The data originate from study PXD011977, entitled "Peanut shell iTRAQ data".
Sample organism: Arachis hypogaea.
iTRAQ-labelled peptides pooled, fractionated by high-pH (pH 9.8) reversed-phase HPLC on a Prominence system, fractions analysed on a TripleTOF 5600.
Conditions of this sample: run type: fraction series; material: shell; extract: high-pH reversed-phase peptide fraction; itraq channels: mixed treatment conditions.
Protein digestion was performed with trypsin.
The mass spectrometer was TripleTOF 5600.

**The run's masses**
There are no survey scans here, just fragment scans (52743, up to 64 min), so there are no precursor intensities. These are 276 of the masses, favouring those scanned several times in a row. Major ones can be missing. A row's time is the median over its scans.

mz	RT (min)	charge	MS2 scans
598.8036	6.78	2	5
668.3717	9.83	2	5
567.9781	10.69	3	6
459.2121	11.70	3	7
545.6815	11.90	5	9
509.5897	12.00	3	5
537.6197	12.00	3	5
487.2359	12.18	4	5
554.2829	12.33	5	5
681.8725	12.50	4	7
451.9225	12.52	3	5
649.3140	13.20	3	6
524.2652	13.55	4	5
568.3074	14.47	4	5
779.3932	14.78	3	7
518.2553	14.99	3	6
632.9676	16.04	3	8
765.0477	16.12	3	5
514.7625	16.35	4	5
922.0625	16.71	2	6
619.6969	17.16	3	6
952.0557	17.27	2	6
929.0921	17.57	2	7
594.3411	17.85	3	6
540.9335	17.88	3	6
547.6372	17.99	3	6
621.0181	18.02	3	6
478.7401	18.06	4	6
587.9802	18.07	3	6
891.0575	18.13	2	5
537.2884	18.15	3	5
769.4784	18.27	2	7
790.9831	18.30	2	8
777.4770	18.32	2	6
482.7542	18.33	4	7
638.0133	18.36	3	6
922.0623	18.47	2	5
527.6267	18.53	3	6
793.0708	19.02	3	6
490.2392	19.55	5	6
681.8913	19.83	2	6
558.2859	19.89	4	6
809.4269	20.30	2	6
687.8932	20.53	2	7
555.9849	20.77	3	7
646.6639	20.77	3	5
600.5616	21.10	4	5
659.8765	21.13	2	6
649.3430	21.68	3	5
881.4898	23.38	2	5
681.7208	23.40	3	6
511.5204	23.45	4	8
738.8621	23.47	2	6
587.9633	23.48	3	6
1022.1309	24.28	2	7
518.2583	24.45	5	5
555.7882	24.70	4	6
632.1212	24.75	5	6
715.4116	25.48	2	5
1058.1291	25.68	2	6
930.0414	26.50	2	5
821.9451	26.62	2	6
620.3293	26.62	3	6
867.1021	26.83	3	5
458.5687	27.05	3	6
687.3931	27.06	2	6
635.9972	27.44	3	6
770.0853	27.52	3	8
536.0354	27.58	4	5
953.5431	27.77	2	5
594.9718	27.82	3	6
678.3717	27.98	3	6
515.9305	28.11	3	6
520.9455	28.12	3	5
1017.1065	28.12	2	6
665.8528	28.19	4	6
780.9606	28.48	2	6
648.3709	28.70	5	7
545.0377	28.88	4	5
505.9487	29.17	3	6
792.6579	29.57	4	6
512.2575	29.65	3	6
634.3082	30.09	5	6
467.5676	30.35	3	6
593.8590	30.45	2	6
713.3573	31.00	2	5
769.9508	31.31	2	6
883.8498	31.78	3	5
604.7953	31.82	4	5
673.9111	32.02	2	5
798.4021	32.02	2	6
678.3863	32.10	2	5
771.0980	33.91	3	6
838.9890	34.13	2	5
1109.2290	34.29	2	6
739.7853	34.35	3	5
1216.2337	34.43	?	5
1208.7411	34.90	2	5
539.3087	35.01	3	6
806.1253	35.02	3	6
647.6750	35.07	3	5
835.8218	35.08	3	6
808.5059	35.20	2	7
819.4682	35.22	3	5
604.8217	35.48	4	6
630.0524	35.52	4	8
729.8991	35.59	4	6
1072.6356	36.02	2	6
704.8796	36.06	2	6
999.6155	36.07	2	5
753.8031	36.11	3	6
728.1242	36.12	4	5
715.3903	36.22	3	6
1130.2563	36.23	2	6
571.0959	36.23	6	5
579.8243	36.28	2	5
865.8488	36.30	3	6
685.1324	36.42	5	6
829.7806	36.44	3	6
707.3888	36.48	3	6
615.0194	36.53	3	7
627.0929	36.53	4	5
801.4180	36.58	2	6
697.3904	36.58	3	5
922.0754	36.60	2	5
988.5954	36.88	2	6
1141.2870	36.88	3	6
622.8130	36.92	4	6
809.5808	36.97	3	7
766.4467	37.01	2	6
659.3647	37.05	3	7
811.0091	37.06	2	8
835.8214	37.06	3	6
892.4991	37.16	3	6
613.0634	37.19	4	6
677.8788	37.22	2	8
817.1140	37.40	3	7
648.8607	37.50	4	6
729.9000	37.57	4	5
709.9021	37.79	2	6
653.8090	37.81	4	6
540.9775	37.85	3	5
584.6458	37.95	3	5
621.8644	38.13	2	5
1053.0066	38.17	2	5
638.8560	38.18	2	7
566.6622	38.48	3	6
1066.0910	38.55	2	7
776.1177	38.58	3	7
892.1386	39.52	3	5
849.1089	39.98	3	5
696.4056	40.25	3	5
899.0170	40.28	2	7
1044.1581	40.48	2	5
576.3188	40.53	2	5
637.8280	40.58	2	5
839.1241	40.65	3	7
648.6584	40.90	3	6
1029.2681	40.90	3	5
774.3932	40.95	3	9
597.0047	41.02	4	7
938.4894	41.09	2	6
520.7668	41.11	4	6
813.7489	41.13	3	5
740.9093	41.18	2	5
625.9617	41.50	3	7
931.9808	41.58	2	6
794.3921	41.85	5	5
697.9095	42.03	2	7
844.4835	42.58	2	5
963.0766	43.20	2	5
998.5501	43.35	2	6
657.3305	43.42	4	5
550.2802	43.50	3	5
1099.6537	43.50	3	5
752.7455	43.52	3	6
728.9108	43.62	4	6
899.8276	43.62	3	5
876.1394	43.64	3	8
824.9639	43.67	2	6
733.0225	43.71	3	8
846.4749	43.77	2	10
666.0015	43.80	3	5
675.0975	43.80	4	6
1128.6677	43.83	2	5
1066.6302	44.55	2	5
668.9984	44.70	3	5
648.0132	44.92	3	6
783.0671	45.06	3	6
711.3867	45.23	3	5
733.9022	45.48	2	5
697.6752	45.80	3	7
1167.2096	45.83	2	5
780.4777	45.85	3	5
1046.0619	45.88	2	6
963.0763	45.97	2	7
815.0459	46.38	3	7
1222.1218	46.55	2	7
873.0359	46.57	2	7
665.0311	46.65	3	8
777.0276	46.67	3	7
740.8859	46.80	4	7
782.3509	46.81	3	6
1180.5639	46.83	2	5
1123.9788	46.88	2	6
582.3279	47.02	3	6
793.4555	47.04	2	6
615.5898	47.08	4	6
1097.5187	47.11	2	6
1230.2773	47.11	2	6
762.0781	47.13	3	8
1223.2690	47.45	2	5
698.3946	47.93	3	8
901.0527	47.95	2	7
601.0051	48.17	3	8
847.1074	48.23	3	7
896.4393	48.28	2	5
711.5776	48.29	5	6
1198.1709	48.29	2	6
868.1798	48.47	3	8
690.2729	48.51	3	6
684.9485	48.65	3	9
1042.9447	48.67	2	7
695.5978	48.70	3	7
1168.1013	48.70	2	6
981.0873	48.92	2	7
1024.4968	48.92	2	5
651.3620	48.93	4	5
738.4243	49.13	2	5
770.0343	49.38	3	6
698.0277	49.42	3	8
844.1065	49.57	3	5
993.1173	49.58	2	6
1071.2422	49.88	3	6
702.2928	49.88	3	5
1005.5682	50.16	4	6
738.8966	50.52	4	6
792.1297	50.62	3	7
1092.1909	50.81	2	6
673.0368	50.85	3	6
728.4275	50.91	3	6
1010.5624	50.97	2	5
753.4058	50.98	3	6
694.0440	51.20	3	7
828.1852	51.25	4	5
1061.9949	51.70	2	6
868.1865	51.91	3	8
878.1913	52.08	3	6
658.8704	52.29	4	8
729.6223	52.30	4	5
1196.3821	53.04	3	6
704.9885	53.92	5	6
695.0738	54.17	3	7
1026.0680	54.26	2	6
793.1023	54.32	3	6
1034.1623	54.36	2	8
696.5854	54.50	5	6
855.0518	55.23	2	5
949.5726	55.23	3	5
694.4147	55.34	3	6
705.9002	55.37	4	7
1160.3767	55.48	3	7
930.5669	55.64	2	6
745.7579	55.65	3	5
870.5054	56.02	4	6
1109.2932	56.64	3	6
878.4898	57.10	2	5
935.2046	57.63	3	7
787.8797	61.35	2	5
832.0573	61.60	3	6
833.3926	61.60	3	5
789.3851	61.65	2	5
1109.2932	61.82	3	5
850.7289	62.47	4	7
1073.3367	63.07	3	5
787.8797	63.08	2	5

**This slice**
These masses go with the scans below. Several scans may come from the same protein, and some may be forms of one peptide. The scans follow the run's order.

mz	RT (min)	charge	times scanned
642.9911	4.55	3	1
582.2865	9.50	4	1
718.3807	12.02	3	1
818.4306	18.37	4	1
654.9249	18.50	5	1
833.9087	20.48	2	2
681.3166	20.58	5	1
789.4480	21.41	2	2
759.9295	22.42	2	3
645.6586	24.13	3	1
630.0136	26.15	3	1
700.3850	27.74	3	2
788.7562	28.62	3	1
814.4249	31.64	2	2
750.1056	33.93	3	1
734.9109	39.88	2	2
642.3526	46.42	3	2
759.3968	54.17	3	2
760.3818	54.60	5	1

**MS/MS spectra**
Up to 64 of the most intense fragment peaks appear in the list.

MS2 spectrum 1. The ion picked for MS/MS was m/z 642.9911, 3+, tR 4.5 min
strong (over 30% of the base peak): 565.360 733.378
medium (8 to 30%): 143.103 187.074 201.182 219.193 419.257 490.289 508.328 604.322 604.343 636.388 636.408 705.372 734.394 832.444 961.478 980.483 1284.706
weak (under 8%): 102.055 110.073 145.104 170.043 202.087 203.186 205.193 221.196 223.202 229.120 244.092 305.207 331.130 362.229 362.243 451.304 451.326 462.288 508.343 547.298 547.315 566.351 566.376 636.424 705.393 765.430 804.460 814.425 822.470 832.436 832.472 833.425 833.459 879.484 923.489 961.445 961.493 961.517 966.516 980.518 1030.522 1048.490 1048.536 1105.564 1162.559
What it could be: {"[iTRAQ8plex]-GGAGGEVESGGEAGGK[iTRAQ8plex]": "99%"}
Protein: Protein kinase domain-containing protein (Ahy_B02g061362, A0A445AKR3)
Assignments:
- 451.326: y1
- 508.343: y2
- 565.360: y3
- 636.388: y4
- 765.430: y5
- 822.470: y6
- 879.484: y7
- 966.516: y8
- 362.229: b1
- 419.257: b2
- 490.289: b3
- 547.315: b4
- 604.343: b5
- 733.378: b6
- 832.444: b7
- 961.493: b8
- 1048.536: b9
- 1105.564: b10
- 1162.559: b11
- 804.460: y6-18
- 814.425: b7-18
- 1030.522: b9-18
- 229.120: internal EV
- 244.092: internal GGE
- 102.055: immonium E

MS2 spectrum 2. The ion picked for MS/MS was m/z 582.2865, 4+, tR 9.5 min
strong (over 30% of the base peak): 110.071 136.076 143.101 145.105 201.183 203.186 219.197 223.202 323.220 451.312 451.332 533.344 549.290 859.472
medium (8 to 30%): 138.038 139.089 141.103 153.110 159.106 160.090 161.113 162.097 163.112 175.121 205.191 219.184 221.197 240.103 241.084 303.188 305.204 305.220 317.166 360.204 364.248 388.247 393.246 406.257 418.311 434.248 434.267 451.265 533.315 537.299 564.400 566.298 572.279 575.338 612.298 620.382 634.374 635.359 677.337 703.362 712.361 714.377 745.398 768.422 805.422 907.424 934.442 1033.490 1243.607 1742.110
What it could be: not identified

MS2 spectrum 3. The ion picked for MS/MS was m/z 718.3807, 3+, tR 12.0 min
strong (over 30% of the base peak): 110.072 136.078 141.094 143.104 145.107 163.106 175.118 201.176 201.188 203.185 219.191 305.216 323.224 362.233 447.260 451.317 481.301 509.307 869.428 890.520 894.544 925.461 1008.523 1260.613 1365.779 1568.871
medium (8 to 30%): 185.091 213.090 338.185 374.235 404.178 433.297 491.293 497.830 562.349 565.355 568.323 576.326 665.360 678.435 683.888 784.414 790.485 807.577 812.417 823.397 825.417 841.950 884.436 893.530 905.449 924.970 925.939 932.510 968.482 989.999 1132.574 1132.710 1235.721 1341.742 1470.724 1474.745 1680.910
What it could be: {"[iTRAQ8plex]-GFSSEGYIDGK[iTRAQ8plex]NDR": "99%"}
Protein: 3-oxoacyl-[acyl-carrier-protein] synthase I, chloroplastic (Ahy_A03g010415, A0A445DMI3)
Assignments:
- 175.118: y1
- 447.260: y5(2+)
- 1008.523: y6
- 1470.724: y10
- 362.233: b1
- 509.307: b2
- 812.417: b5
- 869.428: b6
- 1260.613: b9
- 989.999: b13(2+)
- 491.293: b2-18
- 665.360: b4-18
- 481.301: a2
- 784.414: a5
- 136.078: immonium Y

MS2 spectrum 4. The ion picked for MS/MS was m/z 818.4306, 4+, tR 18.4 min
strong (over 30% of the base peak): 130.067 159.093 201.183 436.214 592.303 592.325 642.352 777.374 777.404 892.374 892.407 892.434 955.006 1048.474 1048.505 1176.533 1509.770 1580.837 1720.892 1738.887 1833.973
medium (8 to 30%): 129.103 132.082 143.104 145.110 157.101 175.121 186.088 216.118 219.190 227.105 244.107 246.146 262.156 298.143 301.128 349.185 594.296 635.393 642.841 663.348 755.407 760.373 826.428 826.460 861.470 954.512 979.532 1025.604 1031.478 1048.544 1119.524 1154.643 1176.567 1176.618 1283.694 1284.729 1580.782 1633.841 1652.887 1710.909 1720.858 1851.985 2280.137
What it could be: {"[iTRAQ8plex]-SSNK[iTRAQ8plex]EEPEAASLGWGAGVDNAGVSSSR": "99%"}
Protein: CAF17 C-terminal domain-containing protein (Ahy_B05g079077, A0A444Z8X5)
Assignments:
- 175.121: y1
- 262.156: y2
- 349.185: y3
- 436.214: y4
- 592.303: y6
- 663.348: y7
- 777.374: y8
- 892.407: y9
- 1048.505: y11
- 1119.524: y12
- 1176.567: y13
- 1025.604: b4
- 1154.643: b5
- 1283.694: b6
- 642.352: b6(2+)
- 755.407: b8(2+)
- 1580.837: b9
- 826.428: b10(2+)
- 1738.887: b11
- 1851.985: b12
- 955.006: b13(2+)
- 2280.137: b17
- 760.373: y8-17
- 1031.478: y11-17
- 1633.841: b10-18
- 1720.892: b11-18
- 1833.973: b12-18
- 1710.909: a11
- 186.088: internal NA
- 244.107: internal GW
- 301.128: internal GWG
- 159.093: immonium W

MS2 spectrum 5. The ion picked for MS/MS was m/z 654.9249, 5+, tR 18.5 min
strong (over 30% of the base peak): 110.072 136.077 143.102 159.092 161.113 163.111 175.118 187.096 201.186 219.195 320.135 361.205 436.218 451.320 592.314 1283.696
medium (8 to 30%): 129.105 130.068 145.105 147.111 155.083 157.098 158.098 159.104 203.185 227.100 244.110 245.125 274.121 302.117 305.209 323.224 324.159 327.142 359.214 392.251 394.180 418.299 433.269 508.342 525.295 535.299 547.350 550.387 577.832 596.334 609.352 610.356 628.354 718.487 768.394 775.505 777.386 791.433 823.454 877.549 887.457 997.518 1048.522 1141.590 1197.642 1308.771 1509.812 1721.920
The same neutral mass as scan 4, at another charge and at about the same time. The peaks in common include scan 4's b6, y1, y4, y6, y8 and y11.
What it could be: {"[iTRAQ8plex]-SSNK[iTRAQ8plex]EEPEAASLGWGAGVDNAGVSSSR": "90%"}
Protein: CAF17 C-terminal domain-containing protein (Ahy_B05g079077, A0A444Z8X5)
Assignments:
- 175.118: y1
- 436.218: y4
- 592.314: y6
- 777.386: y8
- 1048.522: y11
- 392.251: b1
- 577.832: b5(2+)
- 1283.696: b6
- 1509.812: b8
- 245.125: y2-17
- 1721.920: b11-17
- 159.092: immonium W

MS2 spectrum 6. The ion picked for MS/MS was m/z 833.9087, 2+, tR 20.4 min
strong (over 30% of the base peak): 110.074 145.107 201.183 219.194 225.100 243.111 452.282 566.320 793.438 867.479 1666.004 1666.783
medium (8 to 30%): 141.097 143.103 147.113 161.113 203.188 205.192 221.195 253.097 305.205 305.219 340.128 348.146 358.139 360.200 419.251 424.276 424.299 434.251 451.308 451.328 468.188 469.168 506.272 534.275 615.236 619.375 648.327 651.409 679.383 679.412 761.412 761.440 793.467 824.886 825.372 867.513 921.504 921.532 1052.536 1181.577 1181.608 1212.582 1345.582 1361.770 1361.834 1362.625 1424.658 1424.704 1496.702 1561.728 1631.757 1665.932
What it could be: {"[iTRAQ8plex]-FNLNQMEQDHS": "99%"}
Protein: Cysteine proteinase inhibitor (Ahy_A08g040602, A0A445C0E0)
Assignments:
- 243.111: y2
- 358.139: y3
- 615.236: y5
- 452.282: b1
- 566.320: b2
- 679.412: b3
- 793.438: b4
- 921.504: b5
- 1052.536: b6
- 1181.608: b7
- 1424.658: b9
- 1561.728: b10
- 225.100: y2-18
- 340.128: y3-18
- 468.188: y4-18
- 469.168: y4-17
- 651.409: a3
- 824.886: parent-18(2+)
- 825.372: parent-17(2+)
- 1666.783: parent
- 110.074: immonium H

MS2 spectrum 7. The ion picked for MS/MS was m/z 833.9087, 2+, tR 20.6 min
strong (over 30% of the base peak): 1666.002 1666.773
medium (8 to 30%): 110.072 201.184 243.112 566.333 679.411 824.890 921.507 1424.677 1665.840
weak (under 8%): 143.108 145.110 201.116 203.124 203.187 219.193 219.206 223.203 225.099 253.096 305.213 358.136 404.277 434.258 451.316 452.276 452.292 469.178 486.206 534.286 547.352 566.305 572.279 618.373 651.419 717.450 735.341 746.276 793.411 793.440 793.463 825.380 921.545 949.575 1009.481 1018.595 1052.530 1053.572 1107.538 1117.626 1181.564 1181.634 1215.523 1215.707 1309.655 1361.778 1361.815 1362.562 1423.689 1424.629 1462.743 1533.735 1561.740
The same precursor as scan 6 and at about the same time. The peaks in common include that scan's b3, b4, b5, b6, b9, b10, y2 and y3.
What it could be: {"[iTRAQ8plex]-FNLNQMEQDHS": "99%"}
Protein: Cysteine proteinase inhibitor (Ahy_A08g040602, A0A445C0E0)
Assignments:
- 243.112: y2
- 358.136: y3
- 746.276: y6
- 1215.523: y10
- 452.276: b1
- 566.333: b2
- 679.411: b3
- 793.440: b4
- 921.507: b5
- 1052.530: b6
- 1309.655: b8
- 1424.677: b9
- 1561.740: b10
- 225.099: y2-18
- 651.419: a3
- 1533.735: a10
- 824.890: parent-18(2+)
- 825.380: parent-17(2+)
- 1666.773: parent
- 110.072: immonium H
- 305.213: cleaved tag

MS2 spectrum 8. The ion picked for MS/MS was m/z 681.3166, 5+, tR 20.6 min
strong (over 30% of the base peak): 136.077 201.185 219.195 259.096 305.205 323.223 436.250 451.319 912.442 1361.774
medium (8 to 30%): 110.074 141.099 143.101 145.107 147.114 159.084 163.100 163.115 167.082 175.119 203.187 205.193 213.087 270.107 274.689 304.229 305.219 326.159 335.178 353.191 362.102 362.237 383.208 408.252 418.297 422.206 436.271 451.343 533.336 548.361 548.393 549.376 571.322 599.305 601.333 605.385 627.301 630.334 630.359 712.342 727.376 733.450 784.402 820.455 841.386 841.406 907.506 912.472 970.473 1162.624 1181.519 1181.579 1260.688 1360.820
What it could be: {"[iTRAQ8plex]-MYQGGAGPDMGAGAMDDDVPPSASSGAGPK[iTRAQ8plex]": "90%"}
Protein: Heat shock cognate 70 kDa protein (Ahy_A04g017192, A0A445DA84)
Assignments:
- 451.319: y1
- 548.361: y2
- 274.689: y2(2+)
- 605.385: y3
- 733.450: y5
- 907.506: y7
- 1162.624: y10
- 630.359: y11(2+)
- 436.250: b1
- 599.305: b2
- 727.376: b3
- 784.402: b4
- 841.406: b5
- 912.442: b6
- 1181.579: b9
- 408.252: a1
- 571.322: a2
- 270.107: internal GPD
- 362.102: internal MDD
- 136.077: immonium Y

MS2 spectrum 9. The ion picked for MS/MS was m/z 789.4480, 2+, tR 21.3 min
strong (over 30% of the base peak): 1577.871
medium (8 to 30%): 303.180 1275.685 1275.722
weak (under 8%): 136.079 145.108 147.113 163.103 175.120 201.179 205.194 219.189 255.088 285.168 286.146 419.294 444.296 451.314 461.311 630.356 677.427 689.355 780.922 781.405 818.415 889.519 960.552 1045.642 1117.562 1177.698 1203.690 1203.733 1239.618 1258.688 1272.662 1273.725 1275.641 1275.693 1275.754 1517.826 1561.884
What it could be: {"[iTRAQ8plex]-RWIEALSDQR": "99%"}
Protein: Catalase (Ahy_A08g037744, A0A445BRP0)
Assignments:
- 175.120: y1
- 303.180: y2
- 689.355: y6
- 818.415: y7
- 1117.562: y9
- 461.311: b1
- 889.519: b4
- 960.552: b5
- 1275.693: b8
- 285.168: y2-18
- 286.146: y2-17
- 630.356: b2-17
- 1258.688: b8-17
- 780.922: parent-17(2+)
- 1577.871: parent

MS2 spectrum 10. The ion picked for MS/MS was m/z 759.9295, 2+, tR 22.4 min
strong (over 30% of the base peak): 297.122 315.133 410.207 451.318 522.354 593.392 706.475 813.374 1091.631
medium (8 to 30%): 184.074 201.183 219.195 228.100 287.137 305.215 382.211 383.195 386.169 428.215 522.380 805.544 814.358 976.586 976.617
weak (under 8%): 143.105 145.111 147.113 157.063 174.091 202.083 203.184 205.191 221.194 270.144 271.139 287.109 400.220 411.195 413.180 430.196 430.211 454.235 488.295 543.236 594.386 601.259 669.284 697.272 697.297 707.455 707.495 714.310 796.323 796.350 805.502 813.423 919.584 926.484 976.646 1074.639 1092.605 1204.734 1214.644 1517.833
What it could be: {"[Acetyl]-ANSIDGNVLAAK[iTRAQ8plex]": "99%"}
Protein: 2-hydroxyacyl-CoA lyase (Ahy_B05g074426, A0A444YYV3)
Assignments:
- 451.318: y1
- 522.354: y2
- 593.392: y3
- 706.475: y4
- 805.544: y5
- 919.584: y6
- 976.617: y7
- 1091.631: y8
- 1204.734: y9
- 228.100: b2
- 315.133: b3
- 428.215: b4
- 543.236: b5
- 714.310: b7
- 813.374: b8
- 297.122: b3-18
- 410.207: b4-18
- 411.195: b4-17
- 697.272: b7-17
- 796.350: b8-17
- 287.137: a3
- 400.220: a4
- 202.083: internal NS
- 271.139: internal GNV
- 386.169: internal DGNV
- 430.196: internal NSID
- 305.215: cleaved tag

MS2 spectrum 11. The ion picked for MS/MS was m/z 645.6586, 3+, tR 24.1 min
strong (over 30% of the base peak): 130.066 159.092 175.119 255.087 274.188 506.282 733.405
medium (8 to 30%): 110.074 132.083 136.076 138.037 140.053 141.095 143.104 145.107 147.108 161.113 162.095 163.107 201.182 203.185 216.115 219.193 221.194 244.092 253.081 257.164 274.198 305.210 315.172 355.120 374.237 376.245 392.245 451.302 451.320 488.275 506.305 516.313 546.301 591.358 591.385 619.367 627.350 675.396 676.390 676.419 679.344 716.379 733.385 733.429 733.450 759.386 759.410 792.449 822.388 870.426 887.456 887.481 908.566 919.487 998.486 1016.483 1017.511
What it could be: {"[iTRAQ8plex]-SNLGGWEQDQLEVR": "99%"}
Protein: Uncharacterized protein (Ahy_B09g099268, A0A444XTH0)
Assignments:
- 175.119: y1
- 274.188: y2
- 516.313: y4
- 759.410: y6
- 887.456: y7
- 1016.483: y8
- 392.245: b1
- 506.282: b2
- 619.367: b3
- 676.390: b4
- 733.405: b5
- 919.487: b6
- 257.164: y2-17
- 627.350: y5-17
- 870.426: y7-17
- 998.486: y8-18
- 488.275: b2-18
- 716.379: b5-17
- 591.385: a3
- 244.092: internal QD
- 159.092: immonium W
- 305.210: cleaved tag

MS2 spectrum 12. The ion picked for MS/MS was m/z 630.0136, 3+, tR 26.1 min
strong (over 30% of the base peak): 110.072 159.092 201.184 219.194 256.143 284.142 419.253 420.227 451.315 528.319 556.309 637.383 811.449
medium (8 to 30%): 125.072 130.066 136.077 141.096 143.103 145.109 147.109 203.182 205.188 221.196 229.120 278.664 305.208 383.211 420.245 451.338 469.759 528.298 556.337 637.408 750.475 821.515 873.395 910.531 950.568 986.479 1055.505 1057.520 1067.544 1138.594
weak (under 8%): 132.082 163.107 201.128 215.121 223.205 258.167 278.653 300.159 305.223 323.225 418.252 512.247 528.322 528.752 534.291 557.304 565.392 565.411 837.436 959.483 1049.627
What it could be: {"[iTRAQ8plex]-NHPWVEAIWK[iTRAQ8plex]": "99%"}
Protein: 2-hydroxyacyl-CoA lyase (Ahy_B05g074426, A0A444YYV3)
Assignments:
- 451.315: y1
- 637.408: y2
- 750.475: y3
- 821.515: y4
- 950.568: y5
- 1049.627: y6
- 419.253: b1
- 556.309: b2
- 278.664: b2(2+)
- 420.227: b4(2+)
- 469.759: b5(2+)
- 1067.544: b6
- 534.291: b6(2+)
- 1138.594: b7
- 528.319: a2
- 512.247: internal PWVE
- 110.072: immonium H
- 159.092: immonium W

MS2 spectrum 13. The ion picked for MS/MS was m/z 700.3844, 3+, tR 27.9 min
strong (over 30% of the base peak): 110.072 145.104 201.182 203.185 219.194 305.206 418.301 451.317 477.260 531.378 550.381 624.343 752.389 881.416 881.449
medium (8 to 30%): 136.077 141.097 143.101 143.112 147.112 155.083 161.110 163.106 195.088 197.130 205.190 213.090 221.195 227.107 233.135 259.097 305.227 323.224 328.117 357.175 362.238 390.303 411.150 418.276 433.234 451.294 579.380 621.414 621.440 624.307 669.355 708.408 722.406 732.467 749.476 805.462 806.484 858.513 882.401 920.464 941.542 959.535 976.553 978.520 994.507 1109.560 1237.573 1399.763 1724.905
What it could be: {"[iTRAQ8plex]-GDFQELDQIQAVK[iTRAQ8plex]": "99%"}
Protein: 2-hydroxyacyl-CoA lyase (Ahy_B05g074426, A0A444YYV3)
Assignments:
- 451.317: y1
- 550.381: y2
- 621.414: y3
- 749.476: y4
- 362.238: b1
- 477.260: b2
- 752.389: b4
- 881.416: b5
- 994.507: b6
- 1109.560: b7
- 732.467: y4-17
- 357.175: internal LDQ

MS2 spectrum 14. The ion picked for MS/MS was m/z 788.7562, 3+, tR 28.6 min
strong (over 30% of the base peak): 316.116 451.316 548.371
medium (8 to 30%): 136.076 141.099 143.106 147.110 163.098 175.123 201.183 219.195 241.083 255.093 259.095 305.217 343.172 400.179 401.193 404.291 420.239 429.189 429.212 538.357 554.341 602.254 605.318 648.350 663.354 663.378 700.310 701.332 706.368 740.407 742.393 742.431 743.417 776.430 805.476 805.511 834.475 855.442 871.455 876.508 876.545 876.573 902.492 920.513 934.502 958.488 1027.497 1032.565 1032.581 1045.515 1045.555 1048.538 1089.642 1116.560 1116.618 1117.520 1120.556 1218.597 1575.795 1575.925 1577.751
What it could be: {"[iTRAQ8plex]-VGSDLGSISGAASSEPLEVER": "90%"}
Protein: RCK N-terminal domain-containing protein (Ahy_A08g037452, A0A445BQU0)
Assignments:
- 871.455: y7
- 958.488: y8
- 1045.515: y9
- 1116.560: y10
- 663.354: b4
- 776.430: b5
- 920.513: b7
- 1027.497: y9-18
- 902.492: b7-18

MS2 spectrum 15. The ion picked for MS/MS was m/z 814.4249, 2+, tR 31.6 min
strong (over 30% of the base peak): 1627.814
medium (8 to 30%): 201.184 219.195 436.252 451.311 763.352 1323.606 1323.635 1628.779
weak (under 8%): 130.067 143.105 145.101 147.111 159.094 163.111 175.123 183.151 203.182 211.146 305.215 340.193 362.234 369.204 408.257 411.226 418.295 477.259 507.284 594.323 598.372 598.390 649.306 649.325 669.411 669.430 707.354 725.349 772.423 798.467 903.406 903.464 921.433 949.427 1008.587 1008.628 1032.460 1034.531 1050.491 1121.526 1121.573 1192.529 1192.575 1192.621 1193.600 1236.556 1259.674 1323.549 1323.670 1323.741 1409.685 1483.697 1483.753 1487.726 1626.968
What it could be: {"[iTRAQ8plex]-MASMMEQVQIR": "90%"}
Protein: SAC domain-containing protein (Ahy_B02g058647, A0A445AF00)
Assignments:
- 772.423: y6
- 903.464: y7
- 1034.531: y8
- 1121.526: y9
- 1192.575: y10
- 436.252: b1
- 507.284: b2
- 594.323: b3
- 725.349: b4
- 707.354: b4-18
- 1323.606: b9-17
- 408.257: a1
- 1627.814: parent

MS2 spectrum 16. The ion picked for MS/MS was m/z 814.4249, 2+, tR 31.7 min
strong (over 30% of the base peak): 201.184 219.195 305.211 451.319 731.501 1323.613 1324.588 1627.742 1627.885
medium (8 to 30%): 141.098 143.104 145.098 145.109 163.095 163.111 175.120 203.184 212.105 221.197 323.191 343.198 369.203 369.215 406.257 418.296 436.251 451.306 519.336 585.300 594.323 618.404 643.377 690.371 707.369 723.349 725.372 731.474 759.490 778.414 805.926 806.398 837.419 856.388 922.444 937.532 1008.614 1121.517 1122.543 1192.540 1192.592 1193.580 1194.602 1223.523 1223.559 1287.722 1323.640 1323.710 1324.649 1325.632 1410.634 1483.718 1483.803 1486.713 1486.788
The same precursor as scan 15 and at about the same time. The peaks in common include scan 15's b1, b3 and y10.
What it could be: {"[iTRAQ8plex]-MASMMEQVQIR": "90%"}
Protein: SAC domain-containing protein (Ahy_B02g058647, A0A445AF00)
Assignments:
- 175.120: y1
- 643.377: y5
- 1192.592: y10
- 436.251: b1
- 594.323: b3
- 725.372: b4
- 856.388: b5
- 1323.613: b9-17
- 305.211: cleaved tag

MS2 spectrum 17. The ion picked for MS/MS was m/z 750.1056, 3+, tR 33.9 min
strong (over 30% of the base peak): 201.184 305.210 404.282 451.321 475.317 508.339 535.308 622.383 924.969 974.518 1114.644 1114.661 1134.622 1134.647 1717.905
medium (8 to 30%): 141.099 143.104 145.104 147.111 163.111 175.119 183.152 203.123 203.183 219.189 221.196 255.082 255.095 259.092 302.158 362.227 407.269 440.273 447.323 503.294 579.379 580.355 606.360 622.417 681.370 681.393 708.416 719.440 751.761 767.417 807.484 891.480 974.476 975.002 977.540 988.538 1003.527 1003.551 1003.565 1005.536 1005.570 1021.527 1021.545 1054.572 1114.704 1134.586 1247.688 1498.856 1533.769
What it could be: {"[iTRAQ8plex]-GIFPSNTIPPLVEAGK[iTRAQ8plex]": "99%"}
Protein: CAF17 C-terminal domain-containing protein (Ahy_B05g079077, A0A444Z8X5)
Assignments:
- 451.321: y1
- 508.339: y2
- 579.379: y3
- 708.416: y4
- 807.484: y5
- 1114.661: y8
- 362.227: b1
- 475.317: b2
- 622.383: b3
- 719.440: b4
- 1021.545: b7
- 1134.647: b8
- 1003.551: b7-18
- 447.323: a2
- 305.210: cleaved tag

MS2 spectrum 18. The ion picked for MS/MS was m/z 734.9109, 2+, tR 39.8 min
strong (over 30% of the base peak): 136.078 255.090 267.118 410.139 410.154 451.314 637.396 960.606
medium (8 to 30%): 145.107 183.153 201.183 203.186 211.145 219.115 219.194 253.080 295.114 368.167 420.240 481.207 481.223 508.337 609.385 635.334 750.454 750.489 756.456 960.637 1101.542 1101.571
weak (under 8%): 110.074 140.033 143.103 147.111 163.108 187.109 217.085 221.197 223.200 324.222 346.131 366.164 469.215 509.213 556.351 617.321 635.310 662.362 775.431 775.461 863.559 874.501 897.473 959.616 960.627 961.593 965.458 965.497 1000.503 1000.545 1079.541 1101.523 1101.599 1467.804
What it could be: {"YMDVPILWK[iTRAQ8plex]": "99%"}
Protein: Tyrosinase copper-binding domain-containing protein (Ahy_A03g011642, A0A445DRB1)
Assignments:
- 451.314: y1
- 637.396: y2
- 750.489: y3
- 863.559: y4
- 960.627: y5
- 295.114: b2
- 410.139: b3
- 509.213: b4
- 1000.503: b8-18
- 267.118: a2
- 136.078: immonium Y

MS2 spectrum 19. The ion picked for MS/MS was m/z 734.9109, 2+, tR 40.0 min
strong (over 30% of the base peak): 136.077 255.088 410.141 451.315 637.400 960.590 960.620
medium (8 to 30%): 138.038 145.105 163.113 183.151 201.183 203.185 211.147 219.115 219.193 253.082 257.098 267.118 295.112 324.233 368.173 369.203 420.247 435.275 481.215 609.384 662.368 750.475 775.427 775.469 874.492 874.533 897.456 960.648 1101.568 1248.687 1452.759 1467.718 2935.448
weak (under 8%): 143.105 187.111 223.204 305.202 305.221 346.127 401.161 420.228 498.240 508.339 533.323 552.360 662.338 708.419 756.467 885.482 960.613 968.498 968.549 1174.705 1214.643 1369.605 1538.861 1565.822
Same precursor as scan 18 and at about the same time. Recurring here: scan 18's b2, b3, y1, y2, y3 and y5.
What it could be: {"YMDVPILWK[iTRAQ8plex]": "99%"}
Protein: Tyrosinase copper-binding domain-containing protein (Ahy_A03g011642, A0A445DRB1)
Assignments:
- 451.315: y1
- 637.400: y2
- 750.475: y3
- 960.620: y5
- 1174.705: y7
- 295.112: b2
- 410.141: b3
- 267.118: a2
- 136.077: immonium Y

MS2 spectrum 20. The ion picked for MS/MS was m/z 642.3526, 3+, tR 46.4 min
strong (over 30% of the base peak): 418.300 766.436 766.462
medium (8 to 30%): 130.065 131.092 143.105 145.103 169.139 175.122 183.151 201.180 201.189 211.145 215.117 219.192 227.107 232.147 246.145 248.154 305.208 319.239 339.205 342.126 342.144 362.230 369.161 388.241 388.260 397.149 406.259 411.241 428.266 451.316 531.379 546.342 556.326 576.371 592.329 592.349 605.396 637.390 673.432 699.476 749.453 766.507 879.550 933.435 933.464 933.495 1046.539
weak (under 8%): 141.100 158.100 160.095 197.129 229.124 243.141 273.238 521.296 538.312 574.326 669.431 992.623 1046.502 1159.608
What it could be: {"[iTRAQ8plex]-TWPEDILPLQPVGR": "99%"}
Protein: Catalase (Ahy_A08g037744, A0A445BRP0)
Assignments:
- 175.122: y1
- 428.266: y4
- 556.326: y5
- 766.462: y7
- 879.550: y8
- 992.623: y9
- 406.259: b1
- 592.349: b2
- 933.464: b5
- 1046.539: b6
- 1159.608: b7
- 215.117: y2-17
- 411.241: y4-17
- 574.326: b2-18
- 339.205: internal PLQ

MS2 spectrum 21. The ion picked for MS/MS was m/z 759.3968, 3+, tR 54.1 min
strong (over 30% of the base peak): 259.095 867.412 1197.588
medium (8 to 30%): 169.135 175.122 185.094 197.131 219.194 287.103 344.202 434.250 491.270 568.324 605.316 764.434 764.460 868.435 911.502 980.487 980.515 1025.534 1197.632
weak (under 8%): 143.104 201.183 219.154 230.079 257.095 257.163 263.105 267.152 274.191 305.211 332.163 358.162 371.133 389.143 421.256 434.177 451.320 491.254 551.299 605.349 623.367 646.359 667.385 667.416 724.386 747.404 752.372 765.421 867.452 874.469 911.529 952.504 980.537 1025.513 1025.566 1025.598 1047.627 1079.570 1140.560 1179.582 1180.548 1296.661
What it could be: {"[iTRAQ8plex]-EGNFDLVGN[Deamidated]NFPVFFVR": "95%", "[iTRAQ8plex]-EGNFDLVGNN[Deamidated]FPVFFVR": "5%"}
Same sequence; the site is what is uncertain.
Protein: a variant or close relative of Catalase (Ahy_A08g037744, A0A445BRP0)
Assignments for the leading candidate:
- 175.122: y1
- 274.191: y2
- 421.256: y3
- 568.324: y4
- 667.385: y5
- 764.434: y6
- 911.502: y7
- 1025.566: y8
- 1140.560: y9
- 1197.588: y10
- 1296.661: y11
- 434.250: b1
- 491.270: b2
- 605.316: b3
- 752.372: b4
- 867.412: b5
- 980.487: b6
- 1079.570: b7
- 257.163: y2-17
- 551.299: y4-17
- 747.404: y6-17
- 1180.548: y10-17
- 724.386: a4
- 305.211: cleaved tag

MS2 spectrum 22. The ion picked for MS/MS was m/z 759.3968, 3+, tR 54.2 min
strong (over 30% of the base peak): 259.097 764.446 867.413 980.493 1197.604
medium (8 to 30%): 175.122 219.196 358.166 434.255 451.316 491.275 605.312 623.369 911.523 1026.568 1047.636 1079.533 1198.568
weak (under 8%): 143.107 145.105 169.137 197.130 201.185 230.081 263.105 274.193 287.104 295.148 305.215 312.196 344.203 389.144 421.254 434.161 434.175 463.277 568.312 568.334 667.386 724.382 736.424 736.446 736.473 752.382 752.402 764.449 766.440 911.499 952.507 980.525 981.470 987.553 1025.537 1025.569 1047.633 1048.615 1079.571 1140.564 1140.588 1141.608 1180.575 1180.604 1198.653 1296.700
The same precursor as scan 21 and at about the same time. Shared peaks include that scan's y1, y2, y3, y4, y5, y6, y8 and y10.
What it could be: {"[iTRAQ8plex]-EGNFDLVGN[Deamidated]NFPVFFVR": "75%", "[iTRAQ8plex]-EGNFDLVGNN[Deamidated]FPVFFVR": "25%"}
Same sequence; the site is what is uncertain.
Protein: a variant or close relative of Catalase (Ahy_A08g037744, A0A445BRP0)
Assignments for the leading candidate:
- 175.122: y1
- 274.193: y2
- 421.254: y3
- 568.334: y4
- 667.386: y5
- 764.446: y6
- 911.523: y7
- 1025.569: y8
- 1140.588: y9
- 1197.604: y10
- 434.255: b1
- 491.275: b2
- 605.312: b3
- 752.382: b4
- 867.413: b5
- 980.493: b6
- 1079.571: b7
- 1180.575: y10-17
- 463.277: a2
- 952.507: a6
- 197.130: internal PV
- 305.215: cleaved tag

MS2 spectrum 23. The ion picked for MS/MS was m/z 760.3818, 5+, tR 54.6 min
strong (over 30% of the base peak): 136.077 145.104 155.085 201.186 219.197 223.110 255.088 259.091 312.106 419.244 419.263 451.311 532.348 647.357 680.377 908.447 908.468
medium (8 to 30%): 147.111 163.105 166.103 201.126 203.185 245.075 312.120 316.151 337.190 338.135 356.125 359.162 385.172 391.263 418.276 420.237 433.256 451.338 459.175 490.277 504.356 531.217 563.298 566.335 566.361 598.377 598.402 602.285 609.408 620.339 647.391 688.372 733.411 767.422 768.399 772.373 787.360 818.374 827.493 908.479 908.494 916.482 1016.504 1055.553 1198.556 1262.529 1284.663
What it could be: {"[iTRAQ8plex]-NIDNFFAENEMLAFSMHVVPGISYSNDK[iTRAQ8plex]": "90%"}
Protein: Catalase (Ahy_A08g037744, A0A445BRP0)
Assignments:
- 451.311: y1
- 566.335: y2
- 680.377: y3
- 767.422: y4
- 1284.663: y9
- 419.263: b1
- 532.348: b2
- 647.357: b3
- 908.479: b5
- 1055.553: b6
- 391.263: a1
- 338.135: internal SYS
- 433.256: internal HVVP
- 136.077: immonium Y

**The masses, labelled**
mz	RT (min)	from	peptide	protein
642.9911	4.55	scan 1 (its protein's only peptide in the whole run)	[iTRAQ8plex]-GGAGGEVESGGEAGGK[iTRAQ8plex]	Protein kinase domain-containing protein (A0A445AKR3) (rests on one peptide)
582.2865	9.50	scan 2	unlabelled	-
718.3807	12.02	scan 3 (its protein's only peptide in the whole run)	[iTRAQ8plex]-GFSSEGYIDGK[iTRAQ8plex]NDR	3-oxoacyl-[acyl-carrier-protein] synthase I, chloroplastic (A0A445DMI3) (rests on one peptide)
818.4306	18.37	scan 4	[iTRAQ8plex]-SSNK[iTRAQ8plex]EEPEAASLGWGAGVDNAGVSSSR	CAF17 C-terminal domain-containing protein (A0A444Z8X5)
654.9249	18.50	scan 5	[iTRAQ8plex]-SSNK[iTRAQ8plex]EEPEAASLGWGAGVDNAGVSSSR	CAF17 C-terminal domain-containing protein (A0A444Z8X5)
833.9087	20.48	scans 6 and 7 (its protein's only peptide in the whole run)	[iTRAQ8plex]-FNLNQMEQDHS	Cysteine proteinase inhibitor (A0A445C0E0) (rests on one peptide)
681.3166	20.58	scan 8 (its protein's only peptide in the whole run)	[iTRAQ8plex]-MYQGGAGPDMGAGAMDDDVPPSASSGAGPK[iTRAQ8plex]	Heat shock cognate 70 kDa protein (A0A445DA84) (rests on one peptide)
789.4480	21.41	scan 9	[iTRAQ8plex]-RWIEALSDQR	Catalase (A0A445BRP0)
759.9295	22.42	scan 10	[Acetyl]-ANSIDGNVLAAK[iTRAQ8plex]	2-hydroxyacyl-CoA lyase (A0A444YYV3)
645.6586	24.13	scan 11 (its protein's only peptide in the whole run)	[iTRAQ8plex]-SNLGGWEQDQLEVR	Uncharacterized protein (A0A444XTH0) (rests on one peptide)
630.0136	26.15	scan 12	[iTRAQ8plex]-NHPWVEAIWK[iTRAQ8plex]	2-hydroxyacyl-CoA lyase (A0A444YYV3)
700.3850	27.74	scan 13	[iTRAQ8plex]-GDFQELDQIQAVK[iTRAQ8plex]	2-hydroxyacyl-CoA lyase (A0A444YYV3)
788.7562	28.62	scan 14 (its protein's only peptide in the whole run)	[iTRAQ8plex]-VGSDLGSISGAASSEPLEVER	RCK N-terminal domain-containing protein (A0A445BQU0) (rests on one peptide)
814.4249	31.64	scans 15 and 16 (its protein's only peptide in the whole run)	[iTRAQ8plex]-MASMMEQVQIR	SAC domain-containing protein (A0A445AF00) (rests on one peptide)
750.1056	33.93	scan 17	[iTRAQ8plex]-GIFPSNTIPPLVEAGK[iTRAQ8plex]	CAF17 C-terminal domain-containing protein (A0A444Z8X5)
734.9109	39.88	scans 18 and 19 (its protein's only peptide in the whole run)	YMDVPILWK[iTRAQ8plex]	Tyrosinase copper-binding domain-containing protein (A0A445DRB1) (rests on one peptide)
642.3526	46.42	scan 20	[iTRAQ8plex]-TWPEDILPLQPVGR	Catalase (A0A445BRP0)
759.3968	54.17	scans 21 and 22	[iTRAQ8plex]-EGNFDLVGN[Deamidated]NFPVFFVR (site uncertain)	a variant or close relative of Catalase (A0A445BRP0)
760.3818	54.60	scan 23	[iTRAQ8plex]-NIDNFFAENEMLAFSMHVVPGISYSNDK[iTRAQ8plex]	Catalase (A0A445BRP0)

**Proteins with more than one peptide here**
- Scans 4, 5 and 17: 2 peptides of CAF17 C-terminal domain-containing protein (Ahy_B05g079077, A0A444Z8X5). These scans cover residues 188-214 and 235-250 of its 408 residues.
- Scans 9, 20, 21, 22 and 23: 4 peptides of Catalase (Ahy_A08g037744, A0A445BRP0) or of its close relatives.
- Scans 10, 12 and 13: 3 peptides of 2-hydroxyacyl-CoA lyase (Ahy_B05g074426, A0A444YYV3). These scans cover residues 2-13, 111-123 and 346-355 of its 570 residues.